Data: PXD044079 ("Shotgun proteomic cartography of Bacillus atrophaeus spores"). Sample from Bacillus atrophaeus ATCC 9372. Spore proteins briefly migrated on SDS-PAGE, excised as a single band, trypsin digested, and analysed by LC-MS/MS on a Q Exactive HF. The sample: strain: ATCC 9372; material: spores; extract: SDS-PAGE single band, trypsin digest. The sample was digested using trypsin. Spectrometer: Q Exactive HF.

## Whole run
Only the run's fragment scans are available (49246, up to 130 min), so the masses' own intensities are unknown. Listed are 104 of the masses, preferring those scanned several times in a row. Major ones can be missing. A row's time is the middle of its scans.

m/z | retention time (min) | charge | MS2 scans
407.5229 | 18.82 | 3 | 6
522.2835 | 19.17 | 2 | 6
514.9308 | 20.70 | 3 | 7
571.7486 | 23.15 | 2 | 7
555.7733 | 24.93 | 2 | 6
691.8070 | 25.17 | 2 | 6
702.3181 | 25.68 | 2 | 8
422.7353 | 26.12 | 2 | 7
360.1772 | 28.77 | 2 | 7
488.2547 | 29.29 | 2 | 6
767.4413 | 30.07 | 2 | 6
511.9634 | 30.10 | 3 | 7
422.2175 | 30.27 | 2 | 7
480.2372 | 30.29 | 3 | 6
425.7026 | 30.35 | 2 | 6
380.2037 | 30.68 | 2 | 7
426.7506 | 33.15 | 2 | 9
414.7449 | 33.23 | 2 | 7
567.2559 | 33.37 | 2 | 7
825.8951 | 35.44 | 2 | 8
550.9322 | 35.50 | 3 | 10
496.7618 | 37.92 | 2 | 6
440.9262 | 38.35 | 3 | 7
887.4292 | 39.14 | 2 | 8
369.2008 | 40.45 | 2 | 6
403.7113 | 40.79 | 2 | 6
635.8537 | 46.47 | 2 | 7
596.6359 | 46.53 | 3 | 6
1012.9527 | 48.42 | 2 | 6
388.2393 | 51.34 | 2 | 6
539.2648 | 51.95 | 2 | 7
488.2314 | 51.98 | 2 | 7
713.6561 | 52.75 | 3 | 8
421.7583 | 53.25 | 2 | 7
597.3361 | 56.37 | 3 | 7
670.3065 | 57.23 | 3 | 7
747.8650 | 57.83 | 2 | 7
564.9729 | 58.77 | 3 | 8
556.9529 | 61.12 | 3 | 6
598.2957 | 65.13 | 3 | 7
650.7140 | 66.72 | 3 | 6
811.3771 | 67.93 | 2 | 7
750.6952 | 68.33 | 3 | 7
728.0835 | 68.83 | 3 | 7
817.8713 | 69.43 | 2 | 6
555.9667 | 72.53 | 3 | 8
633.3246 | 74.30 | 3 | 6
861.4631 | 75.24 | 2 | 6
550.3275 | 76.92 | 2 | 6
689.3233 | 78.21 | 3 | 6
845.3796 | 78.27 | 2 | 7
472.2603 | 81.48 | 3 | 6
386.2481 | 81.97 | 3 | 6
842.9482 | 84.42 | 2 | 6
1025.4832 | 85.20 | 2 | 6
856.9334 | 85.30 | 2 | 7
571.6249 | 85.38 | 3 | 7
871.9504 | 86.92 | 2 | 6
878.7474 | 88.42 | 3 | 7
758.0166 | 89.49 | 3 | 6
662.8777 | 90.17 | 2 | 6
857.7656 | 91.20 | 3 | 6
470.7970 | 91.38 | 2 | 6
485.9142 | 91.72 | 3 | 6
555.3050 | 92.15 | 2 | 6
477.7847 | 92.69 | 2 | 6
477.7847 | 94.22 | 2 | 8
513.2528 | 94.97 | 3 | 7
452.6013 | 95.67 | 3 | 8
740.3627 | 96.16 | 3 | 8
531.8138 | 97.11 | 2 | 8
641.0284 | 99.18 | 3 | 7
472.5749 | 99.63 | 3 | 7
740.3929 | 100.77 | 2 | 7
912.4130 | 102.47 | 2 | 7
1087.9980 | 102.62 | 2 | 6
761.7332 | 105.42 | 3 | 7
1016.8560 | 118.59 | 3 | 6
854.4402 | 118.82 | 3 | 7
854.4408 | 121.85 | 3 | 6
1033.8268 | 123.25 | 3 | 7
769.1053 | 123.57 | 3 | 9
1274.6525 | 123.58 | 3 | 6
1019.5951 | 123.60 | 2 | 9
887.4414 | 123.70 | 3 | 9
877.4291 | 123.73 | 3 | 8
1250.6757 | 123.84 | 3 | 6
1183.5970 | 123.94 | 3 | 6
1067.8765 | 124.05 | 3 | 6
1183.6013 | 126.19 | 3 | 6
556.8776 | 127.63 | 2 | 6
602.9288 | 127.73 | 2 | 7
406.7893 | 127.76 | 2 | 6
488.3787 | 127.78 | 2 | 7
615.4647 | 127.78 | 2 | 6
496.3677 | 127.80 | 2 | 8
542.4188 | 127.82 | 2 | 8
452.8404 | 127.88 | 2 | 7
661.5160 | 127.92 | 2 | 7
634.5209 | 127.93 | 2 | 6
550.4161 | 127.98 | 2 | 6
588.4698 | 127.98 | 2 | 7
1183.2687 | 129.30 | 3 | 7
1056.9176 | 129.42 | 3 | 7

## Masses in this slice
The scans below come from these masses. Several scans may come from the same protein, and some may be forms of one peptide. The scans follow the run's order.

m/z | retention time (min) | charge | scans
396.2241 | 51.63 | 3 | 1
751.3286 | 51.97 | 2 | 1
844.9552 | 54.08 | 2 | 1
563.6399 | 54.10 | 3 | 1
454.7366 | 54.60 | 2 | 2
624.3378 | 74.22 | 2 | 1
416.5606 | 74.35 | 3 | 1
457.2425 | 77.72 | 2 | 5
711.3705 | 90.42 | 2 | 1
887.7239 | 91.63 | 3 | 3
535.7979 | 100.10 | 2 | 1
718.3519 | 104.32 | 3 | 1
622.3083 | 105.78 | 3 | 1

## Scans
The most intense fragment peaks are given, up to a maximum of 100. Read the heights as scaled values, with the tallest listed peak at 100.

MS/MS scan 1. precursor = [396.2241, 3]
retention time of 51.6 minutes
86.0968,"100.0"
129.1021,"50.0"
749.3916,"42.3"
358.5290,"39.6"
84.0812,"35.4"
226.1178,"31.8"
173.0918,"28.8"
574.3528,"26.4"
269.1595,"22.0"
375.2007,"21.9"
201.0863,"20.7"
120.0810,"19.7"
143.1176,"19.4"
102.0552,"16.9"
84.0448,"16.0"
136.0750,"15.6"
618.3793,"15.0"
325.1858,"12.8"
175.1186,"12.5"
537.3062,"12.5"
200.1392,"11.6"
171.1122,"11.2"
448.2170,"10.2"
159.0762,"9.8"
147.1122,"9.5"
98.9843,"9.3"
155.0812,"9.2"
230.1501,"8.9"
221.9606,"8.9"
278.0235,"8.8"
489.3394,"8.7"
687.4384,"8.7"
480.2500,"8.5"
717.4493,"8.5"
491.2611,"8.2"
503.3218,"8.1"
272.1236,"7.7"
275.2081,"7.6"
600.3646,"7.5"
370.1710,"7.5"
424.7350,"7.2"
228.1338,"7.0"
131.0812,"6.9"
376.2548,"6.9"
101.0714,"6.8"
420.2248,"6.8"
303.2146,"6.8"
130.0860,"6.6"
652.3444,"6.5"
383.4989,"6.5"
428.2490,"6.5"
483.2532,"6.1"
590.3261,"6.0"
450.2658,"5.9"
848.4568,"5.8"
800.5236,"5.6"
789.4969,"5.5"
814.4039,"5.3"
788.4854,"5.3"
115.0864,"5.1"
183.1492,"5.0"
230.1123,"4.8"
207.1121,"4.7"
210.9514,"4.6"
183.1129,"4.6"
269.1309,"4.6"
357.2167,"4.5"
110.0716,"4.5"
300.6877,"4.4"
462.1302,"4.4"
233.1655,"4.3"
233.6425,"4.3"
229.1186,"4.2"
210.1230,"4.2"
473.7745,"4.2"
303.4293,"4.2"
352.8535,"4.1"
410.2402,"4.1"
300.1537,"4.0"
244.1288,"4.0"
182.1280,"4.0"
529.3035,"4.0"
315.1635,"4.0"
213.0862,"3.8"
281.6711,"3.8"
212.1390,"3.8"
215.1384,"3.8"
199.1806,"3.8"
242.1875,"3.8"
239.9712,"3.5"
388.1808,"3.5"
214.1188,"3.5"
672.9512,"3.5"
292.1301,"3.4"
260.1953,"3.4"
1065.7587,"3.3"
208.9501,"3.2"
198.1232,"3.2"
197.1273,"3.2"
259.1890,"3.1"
Proposed sequence: LPQVPDAYKR
Reliability: very high, 99%
Matched peaks: y1 = 175.1186, y2 = 303.2146, y3²⁺ = 233.6425, y4 = 537.3062, y4²⁺ = 269.1595, y5 = 652.3444, y6 = 749.3916, y6²⁺ = 375.2007, y7 = 848.4568, y7²⁺ = 424.7350, y9³⁺ = 358.5290, y8-NH3²⁺ = 480.2500, a2 = 183.1492, internal-PQV = 325.1858, Imm-Q-NH3 = 84.0448, Imm-K-NH3 = 84.0812, Imm-L/I = 86.0968, Imm-Q = 101.0714, Imm-Y = 136.0750

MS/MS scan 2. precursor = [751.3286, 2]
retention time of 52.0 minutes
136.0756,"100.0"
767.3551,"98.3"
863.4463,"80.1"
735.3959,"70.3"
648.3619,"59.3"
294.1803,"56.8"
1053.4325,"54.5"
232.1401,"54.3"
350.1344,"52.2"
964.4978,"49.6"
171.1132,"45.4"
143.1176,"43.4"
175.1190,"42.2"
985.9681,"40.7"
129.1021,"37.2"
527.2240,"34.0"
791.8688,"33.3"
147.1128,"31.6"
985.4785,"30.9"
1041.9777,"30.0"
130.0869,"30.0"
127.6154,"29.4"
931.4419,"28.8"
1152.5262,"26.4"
Proposed sequence: GEYVGNDPWHDGR
Reliability: high, 90%
Matched peaks: y1 = 175.1190, y2 = 232.1401, y6 = 767.3551, y9 = 1053.4325, y9²⁺ = 527.2240, y10 = 1152.5262, b3 = 350.1344, Imm-Y = 136.0756

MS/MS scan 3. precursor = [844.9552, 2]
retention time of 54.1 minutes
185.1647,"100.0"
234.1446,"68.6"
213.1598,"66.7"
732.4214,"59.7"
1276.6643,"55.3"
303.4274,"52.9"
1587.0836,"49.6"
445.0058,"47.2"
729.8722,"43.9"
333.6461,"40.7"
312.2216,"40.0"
Proposed sequence: LVEAGETEKGLNTLSK
Reliability: high, 90%
Matched peaks: y2 = 234.1446, y7 = 732.4214, y12 = 1276.6643, b2 = 213.1598, y14-H2O²⁺ = 729.8722, a2 = 185.1647

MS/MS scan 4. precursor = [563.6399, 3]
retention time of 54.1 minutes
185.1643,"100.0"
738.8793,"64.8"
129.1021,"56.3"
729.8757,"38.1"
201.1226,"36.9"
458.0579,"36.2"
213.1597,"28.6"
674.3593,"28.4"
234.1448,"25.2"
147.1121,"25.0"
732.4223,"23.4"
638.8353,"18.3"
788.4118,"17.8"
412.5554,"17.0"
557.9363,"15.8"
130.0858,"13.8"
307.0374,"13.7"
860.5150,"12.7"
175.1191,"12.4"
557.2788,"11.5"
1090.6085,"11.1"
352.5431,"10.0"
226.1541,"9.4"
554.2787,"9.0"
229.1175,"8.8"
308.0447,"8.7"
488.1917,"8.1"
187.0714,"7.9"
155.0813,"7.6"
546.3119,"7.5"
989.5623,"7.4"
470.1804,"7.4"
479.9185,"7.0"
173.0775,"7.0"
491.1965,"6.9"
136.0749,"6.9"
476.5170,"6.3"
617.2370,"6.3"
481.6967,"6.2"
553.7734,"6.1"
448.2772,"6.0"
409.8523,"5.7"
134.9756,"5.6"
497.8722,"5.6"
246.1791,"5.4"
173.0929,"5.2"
Same neutral mass as scan 3, in a different charge state and at about the same time. The peaks in common include that scan's b2, y2 and y7.
Proposed sequence: LVEAGETEKGLNTLSK
Reliability: very high, 99%
Matched peaks: y1 = 147.1121, y2 = 234.1448, y4 = 448.2772, y7 = 732.4223, y8 = 860.5150, y9 = 989.5623, y10 = 1090.6085, y12²⁺ = 638.8353, y13²⁺ = 674.3593, y14²⁺ = 738.8793, y15²⁺ = 788.4118, b2 = 213.1597, y1-H2O = 129.1021, y1-NH3 = 130.0858, y14-H2O²⁺ = 729.8757, a2 = 185.1643, internal-GE = 187.0714, internal-LS = 201.1226, internal-VE = 229.1175

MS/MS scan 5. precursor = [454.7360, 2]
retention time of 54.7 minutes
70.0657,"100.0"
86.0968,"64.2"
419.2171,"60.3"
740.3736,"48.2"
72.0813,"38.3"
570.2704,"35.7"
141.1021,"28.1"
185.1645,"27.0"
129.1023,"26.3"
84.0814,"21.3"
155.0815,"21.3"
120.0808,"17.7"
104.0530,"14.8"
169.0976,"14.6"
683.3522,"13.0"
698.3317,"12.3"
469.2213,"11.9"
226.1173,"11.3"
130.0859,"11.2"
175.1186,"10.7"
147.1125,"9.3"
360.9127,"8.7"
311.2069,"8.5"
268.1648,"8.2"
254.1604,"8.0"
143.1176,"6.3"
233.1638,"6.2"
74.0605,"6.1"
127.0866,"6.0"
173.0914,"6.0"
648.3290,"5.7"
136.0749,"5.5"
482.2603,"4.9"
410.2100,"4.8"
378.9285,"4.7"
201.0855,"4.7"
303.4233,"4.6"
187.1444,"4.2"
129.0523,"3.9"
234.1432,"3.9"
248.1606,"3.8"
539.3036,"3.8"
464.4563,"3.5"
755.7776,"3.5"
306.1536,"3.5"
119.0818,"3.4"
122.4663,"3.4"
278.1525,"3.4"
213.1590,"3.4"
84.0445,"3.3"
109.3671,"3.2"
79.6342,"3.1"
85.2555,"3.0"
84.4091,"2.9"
Proposed sequence: APGLTYMR
Reliability: very high, 99%
Matched peaks: y1 = 175.1186, y3 = 469.2213, y4 = 570.2704, y5 = 683.3522, y6 = 740.3736, y7²⁺ = 419.2171, b2 = 169.0976, b3 = 226.1173, y7-H2O²⁺ = 410.2100, a2 = 141.1021, internal-PG-CO = 127.0866, internal-PG = 155.0815, internal-PGL = 268.1648, Imm-P = 70.0657, Imm-T = 74.0605, Imm-L/I = 86.0968, Imm-M = 104.0530, Imm-Y = 136.0749

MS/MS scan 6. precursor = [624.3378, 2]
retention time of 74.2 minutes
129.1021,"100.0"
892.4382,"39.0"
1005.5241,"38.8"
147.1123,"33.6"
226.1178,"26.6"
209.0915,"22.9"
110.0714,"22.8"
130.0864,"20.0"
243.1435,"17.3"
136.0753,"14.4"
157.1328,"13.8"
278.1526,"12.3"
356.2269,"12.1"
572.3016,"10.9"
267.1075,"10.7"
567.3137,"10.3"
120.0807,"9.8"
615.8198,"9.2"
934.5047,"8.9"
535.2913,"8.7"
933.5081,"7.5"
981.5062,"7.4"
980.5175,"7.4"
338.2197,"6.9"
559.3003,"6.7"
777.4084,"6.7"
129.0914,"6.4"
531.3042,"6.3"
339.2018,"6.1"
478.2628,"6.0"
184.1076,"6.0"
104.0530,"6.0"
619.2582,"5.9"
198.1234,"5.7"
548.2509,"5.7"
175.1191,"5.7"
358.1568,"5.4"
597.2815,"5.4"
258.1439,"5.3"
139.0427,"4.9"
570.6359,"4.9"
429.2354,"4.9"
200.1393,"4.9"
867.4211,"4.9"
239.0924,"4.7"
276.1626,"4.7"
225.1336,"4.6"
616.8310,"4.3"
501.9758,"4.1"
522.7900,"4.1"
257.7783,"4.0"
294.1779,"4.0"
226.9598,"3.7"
Proposed sequence: NKLDEIGSLMK
Reliability: very high, 99%
Matched peaks: y1 = 147.1123, y2 = 278.1526, y4 = 478.2628, y5 = 535.2913, y7 = 777.4084, y8 = 892.4382, y9 = 1005.5241, y10²⁺ = 567.3137, b2 = 243.1435, b3 = 356.2269, y1-H2O = 129.1021, y1-NH3 = 130.0864, b2-H2O = 225.1336, b2-NH3 = 226.1178, b3-H2O = 338.2197, b3-NH3 = 339.2018, precursor-NH3²⁺ = 615.8198, internal-IGS = 258.1439, internal-LDE = 358.1568, Imm-M = 104.0530

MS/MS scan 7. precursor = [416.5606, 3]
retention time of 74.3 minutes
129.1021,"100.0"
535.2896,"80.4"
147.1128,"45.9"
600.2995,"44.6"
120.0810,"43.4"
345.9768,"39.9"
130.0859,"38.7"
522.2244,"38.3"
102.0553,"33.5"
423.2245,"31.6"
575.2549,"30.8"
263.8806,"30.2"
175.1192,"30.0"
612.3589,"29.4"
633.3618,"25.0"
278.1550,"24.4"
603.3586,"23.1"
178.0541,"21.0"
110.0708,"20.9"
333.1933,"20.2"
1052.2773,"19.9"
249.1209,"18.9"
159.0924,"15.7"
Same neutral mass as scan 6, at another charge and at about the same time. Shared peaks include scan 6's y1, y2 and y5.
Proposed sequence: NKLDEIGSLMK
Reliability: high, 90%
Matched peaks: y1 = 147.1128, y2 = 278.1550, y5 = 535.2896, b5 = 600.2995, y1-H2O = 129.1021, y1-NH3 = 130.0859, Imm-E = 102.0553

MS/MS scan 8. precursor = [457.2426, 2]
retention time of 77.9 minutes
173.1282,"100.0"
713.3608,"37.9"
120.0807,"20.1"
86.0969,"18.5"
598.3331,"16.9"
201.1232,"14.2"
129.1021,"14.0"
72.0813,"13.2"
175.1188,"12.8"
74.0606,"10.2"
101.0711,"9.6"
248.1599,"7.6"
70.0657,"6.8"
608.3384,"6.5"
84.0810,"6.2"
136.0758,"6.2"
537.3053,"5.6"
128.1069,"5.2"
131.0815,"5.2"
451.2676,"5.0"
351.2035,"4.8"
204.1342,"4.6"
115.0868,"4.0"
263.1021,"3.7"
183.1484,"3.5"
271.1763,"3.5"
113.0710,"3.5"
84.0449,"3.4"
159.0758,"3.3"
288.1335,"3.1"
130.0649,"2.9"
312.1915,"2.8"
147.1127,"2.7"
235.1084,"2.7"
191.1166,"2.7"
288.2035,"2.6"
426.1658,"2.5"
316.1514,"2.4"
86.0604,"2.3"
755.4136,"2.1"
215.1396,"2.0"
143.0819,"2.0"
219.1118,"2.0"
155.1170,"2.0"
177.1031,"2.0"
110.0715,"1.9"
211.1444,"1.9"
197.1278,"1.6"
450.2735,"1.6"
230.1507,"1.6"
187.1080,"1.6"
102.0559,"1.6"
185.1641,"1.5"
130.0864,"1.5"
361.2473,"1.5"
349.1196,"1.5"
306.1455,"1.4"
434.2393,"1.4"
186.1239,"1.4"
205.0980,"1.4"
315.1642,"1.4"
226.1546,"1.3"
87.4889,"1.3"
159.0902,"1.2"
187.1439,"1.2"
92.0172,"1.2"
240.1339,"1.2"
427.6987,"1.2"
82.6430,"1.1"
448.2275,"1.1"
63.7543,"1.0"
Proposed sequence: GTFASVFGK
Reliability: very high, 99%
Matched peaks: y1 = 147.1127, y2 = 204.1342, y3 = 351.2035, y4 = 450.2735, y5 = 537.3053, y6 = 608.3384, y7 = 755.4136, b2 = 159.0758, b3 = 306.1455, y1-H2O = 129.1021, y1-NH3 = 130.0864, y2-H2O = 186.1239, y2-NH3 = 187.1080, b3-H2O = 288.1335, a2 = 131.0815, Imm-V = 72.0813, Imm-T = 74.0606, Imm-K-NH3 = 84.0810, Imm-F = 120.0807
Likely also present: TVDFYLR (2+, m/z 457.24): y1 = 175.1188, b2 = 201.1232, y2 = 288.2035, b3 = 316.1514, y3 = 451.2676, y4 = 598.3331, y5 = 713.3608

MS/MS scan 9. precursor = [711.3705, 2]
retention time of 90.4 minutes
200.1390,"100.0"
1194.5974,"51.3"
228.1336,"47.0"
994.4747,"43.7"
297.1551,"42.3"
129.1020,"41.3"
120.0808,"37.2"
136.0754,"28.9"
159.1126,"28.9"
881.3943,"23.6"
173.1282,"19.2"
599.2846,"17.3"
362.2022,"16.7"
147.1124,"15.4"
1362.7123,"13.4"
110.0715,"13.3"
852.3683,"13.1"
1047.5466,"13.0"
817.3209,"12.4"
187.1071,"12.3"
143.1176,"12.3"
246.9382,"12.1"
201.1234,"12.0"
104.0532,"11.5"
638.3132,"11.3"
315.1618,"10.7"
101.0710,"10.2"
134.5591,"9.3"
Proposed sequence: NISILNEEFSQK
Reliability: very high, 99%
Matched peaks: y1 = 147.1124, y3 = 362.2022, y5 = 638.3132, y7 = 881.3943, y8 = 994.4747, y10 = 1194.5974, b2 = 228.1336, b3 = 315.1618, y1-H2O = 129.1020, b3-H2O = 297.1551, a2 = 200.1390, internal-IS-CO = 173.1282, internal-IS = 201.1234, Imm-Q = 101.0710, Imm-F = 120.0808

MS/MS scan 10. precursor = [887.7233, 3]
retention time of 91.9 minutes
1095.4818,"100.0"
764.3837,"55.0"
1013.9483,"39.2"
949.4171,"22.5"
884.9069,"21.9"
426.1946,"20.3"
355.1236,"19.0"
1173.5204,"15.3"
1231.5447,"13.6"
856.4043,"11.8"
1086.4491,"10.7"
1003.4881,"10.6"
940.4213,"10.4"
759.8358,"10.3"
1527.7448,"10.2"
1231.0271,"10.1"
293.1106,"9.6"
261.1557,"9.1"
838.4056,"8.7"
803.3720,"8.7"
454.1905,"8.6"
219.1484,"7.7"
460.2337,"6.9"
Proposed sequence: EADGVYEEYSSELADSADREAQAR
Reliability: high, 90%
Matched peaks: y9 = 1003.4881, y15²⁺ = 803.3720, y16²⁺ = 884.9069, y17²⁺ = 949.4171, y18²⁺ = 1013.9483, y19²⁺ = 1095.4818, y21²⁺ = 1173.5204, y22²⁺ = 1231.0271, y17-H2O²⁺ = 940.4213, b4-H2O = 355.1236, b5-H2O = 454.1905, internal-YE = 293.1106

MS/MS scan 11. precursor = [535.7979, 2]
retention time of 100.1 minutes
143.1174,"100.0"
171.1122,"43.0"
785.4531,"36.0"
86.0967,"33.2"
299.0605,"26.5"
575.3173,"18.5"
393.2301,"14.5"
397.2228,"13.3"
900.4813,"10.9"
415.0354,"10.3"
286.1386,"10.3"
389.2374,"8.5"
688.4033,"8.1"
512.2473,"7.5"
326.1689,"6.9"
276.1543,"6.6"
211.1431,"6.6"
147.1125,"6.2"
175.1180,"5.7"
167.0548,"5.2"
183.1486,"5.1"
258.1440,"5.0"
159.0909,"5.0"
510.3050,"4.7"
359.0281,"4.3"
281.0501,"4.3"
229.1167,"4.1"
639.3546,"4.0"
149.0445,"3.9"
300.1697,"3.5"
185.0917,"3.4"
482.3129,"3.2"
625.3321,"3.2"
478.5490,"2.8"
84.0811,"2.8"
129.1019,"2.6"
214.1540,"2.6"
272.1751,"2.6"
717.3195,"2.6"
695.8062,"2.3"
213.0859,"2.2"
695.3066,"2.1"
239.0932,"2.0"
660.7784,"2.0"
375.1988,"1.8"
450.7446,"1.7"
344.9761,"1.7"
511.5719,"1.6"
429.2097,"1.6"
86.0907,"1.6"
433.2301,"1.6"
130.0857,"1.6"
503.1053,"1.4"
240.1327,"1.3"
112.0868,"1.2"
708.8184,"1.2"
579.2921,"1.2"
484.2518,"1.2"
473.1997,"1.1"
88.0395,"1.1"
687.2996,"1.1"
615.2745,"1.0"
Proposed sequence: GLDPLWIEK
Reliability: very high, 99%
Matched peaks: y1 = 147.1125, y2 = 276.1543, y3 = 389.2374, y4 = 575.3173, y5 = 688.4033, y6 = 785.4531, y6²⁺ = 393.2301, y7 = 900.4813, y7²⁺ = 450.7446, b2 = 171.1122, b3 = 286.1386, y1-H2O = 129.1019, y1-NH3 = 130.0857, a2 = 143.1174, a3 = 258.1440, internal-PL-CO = 183.1486, internal-DP-CO = 185.0917, internal-PL = 211.1431, internal-DP = 213.0859, internal-LD = 229.1167, internal-LW-CO = 272.1751, internal-LW = 300.1697, internal-LDP = 326.1689, internal-PLW = 397.2228, internal-WIE = 429.2097, internal-PLWI = 510.3050, internal-DPLW = 512.2473, Imm-K-NH3 = 84.0811, Imm-L/I = 86.0967, Imm-D = 88.0395, Imm-W = 159.0909

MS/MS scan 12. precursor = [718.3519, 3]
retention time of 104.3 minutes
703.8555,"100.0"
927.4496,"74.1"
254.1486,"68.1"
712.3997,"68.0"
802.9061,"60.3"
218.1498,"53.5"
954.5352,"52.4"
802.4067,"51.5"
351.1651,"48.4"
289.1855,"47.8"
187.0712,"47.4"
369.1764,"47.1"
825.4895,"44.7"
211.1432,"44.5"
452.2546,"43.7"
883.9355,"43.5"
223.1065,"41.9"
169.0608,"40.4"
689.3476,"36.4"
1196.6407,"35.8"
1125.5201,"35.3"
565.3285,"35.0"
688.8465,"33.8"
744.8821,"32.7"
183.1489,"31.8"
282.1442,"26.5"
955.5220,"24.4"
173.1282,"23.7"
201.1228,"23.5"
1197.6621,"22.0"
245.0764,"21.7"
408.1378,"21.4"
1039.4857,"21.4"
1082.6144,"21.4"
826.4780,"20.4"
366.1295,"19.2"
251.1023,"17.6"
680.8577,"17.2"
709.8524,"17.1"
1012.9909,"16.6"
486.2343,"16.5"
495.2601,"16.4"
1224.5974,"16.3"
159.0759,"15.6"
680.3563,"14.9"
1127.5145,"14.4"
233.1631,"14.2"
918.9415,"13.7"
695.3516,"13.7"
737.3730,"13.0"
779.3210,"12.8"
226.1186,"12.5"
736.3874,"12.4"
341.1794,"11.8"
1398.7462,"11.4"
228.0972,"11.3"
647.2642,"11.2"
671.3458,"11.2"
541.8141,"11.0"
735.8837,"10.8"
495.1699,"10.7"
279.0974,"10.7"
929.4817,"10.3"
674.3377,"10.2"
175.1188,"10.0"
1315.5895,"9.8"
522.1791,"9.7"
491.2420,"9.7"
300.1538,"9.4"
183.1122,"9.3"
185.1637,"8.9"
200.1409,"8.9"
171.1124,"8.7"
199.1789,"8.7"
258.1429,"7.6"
Proposed sequence: EGISYDEYNKELFLYAAK
Reliability: very high, 99%
Matched peaks: y2 = 218.1498, y3 = 289.1855, y4 = 452.2546, y5 = 565.3285, y6 = 712.3997, y7 = 825.4895, y8 = 954.5352, y9 = 1082.6144, y9²⁺ = 541.8141, y11²⁺ = 680.3563, y12²⁺ = 744.8821, y13²⁺ = 802.4067, y14²⁺ = 883.9355, y15²⁺ = 927.4496, b2 = 187.0712, b3 = 300.1538, y2-H2O = 200.1409, y2-NH3 = 201.1228, y12-H2O²⁺ = 735.8837, y12-NH3²⁺ = 736.3874, y15-NH3²⁺ = 918.9415, b2-H2O = 169.0608, b3-H2O = 282.1442, b4-H2O = 369.1764, b6-H2O = 647.2642, a2 = 159.0759, internal-GI = 171.1124, internal-SY-CO = 223.1065, internal-DE = 245.0764, internal-SY = 251.1023, internal-KE = 258.1429, internal-YD = 279.0974, internal-SYD = 366.1295, internal-YDE = 408.1378, internal-SYDE = 495.1699, internal-FLYA = 495.2601, internal-DEYN = 522.1791, y11²⁺ 13C = 680.8577, y13²⁺ 13C = 802.9061

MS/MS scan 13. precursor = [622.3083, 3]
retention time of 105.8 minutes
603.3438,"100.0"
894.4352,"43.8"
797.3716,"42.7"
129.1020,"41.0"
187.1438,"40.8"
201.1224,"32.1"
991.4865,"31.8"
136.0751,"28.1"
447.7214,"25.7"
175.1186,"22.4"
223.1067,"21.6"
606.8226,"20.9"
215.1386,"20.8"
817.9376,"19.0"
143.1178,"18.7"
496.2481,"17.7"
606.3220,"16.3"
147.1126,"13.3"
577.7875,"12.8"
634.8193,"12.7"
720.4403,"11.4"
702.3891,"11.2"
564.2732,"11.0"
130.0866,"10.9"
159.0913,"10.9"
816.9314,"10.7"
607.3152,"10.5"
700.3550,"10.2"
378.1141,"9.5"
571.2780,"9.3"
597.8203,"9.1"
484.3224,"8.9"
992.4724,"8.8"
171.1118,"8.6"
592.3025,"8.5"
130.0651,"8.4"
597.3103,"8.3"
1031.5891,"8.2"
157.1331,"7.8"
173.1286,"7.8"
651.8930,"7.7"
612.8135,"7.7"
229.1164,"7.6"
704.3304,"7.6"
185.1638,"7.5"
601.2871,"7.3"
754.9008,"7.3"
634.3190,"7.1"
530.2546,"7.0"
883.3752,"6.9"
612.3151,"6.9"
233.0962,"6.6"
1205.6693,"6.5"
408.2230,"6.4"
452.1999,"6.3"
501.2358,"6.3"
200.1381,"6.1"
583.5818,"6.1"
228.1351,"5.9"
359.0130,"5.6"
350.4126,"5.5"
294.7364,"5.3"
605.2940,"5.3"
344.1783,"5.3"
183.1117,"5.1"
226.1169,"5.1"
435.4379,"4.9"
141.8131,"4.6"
Proposed sequence: TLEWAVSSPPPEYNFK
Reliability: very high, 99%
Matched peaks: y1 = 147.1126, y3 = 408.2230, y4 = 571.2780, y6 = 797.3716, y7 = 894.4352, y7²⁺ = 447.7214, y8 = 991.4865, y8²⁺ = 496.2481, b2 = 215.1386, b3 = 344.1783, b4 = 530.2546, b5 = 601.2871, b6 = 700.3550, y1-H2O = 129.1020, y1-NH3 = 130.0866, a2 = 187.1438, Imm-Y = 136.0751, Imm-W = 159.0913

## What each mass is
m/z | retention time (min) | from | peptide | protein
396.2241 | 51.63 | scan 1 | LPQVPDAYKR | YfhD (A0ABM5LTZ7)
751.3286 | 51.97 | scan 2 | GEYVGNDPWHDGR | Cytochrome c oxidase subunit 1 (A0ABM5LW67)
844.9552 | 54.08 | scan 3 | LVEAGETEKGLNTLSK | Tetratricopeptide repeat protein (A0ABM5LXW7)
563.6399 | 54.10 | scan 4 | LVEAGETEKGLNTLSK | Tetratricopeptide repeat protein (A0ABM5LXW7)
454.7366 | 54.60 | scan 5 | APGLTYMR | Cytochrome c oxidase subunit 1 (A0ABM5LW67)
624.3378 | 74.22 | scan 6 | NKLDEIGSLMK | galK
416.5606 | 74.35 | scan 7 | NKLDEIGSLMK | galK
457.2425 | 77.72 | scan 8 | GTFASVFGK | galK
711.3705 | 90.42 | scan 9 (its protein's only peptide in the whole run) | NISILNEEFSQK | Glycosyltransferase 2-like domain-containing protein (A0ABM5LVR0) (rests on one peptide)
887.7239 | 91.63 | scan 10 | EADGVYEEYSSELADSADREAQAR | YfhD (A0ABM5LTZ7)
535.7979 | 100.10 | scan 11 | GLDPLWIEK | Cytochrome c oxidase subunit 1 (A0ABM5LW67)
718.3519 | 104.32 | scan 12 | EGISYDEYNKELFLYAAK | Tetratricopeptide repeat protein (A0ABM5LXW7)
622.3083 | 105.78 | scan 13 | TLEWAVSSPPPEYNFK | Cytochrome c oxidase subunit 1 (A0ABM5LW67)

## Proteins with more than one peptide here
- Scans 1 and 10: 2 peptides of YfhD (BATR1942_01810, A0ABM5LTZ7). These scans cover residues 17-50 of its 63 residues.
- Scans 2, 5, 11 and 13: 4 peptides of Cytochrome c oxidase subunit 1 (BATR1942_05225, A0ABM5LW67). These scans cover residues 182-189, 489-517 and 524-532 of its 622 residues.
- Scans 3, 4 and 12: 2 peptides of Tetratricopeptide repeat protein (BATR1942_09165, A0ABM5LXW7). These scans cover residues 11-26 and 263-280 of its 423 residues.
- Scans 6, 7 and 8: 2 peptides of Galactokinase (galK, A0ABM5M2A2). These scans cover residues 7-15 and 291-301 of its 390 residues.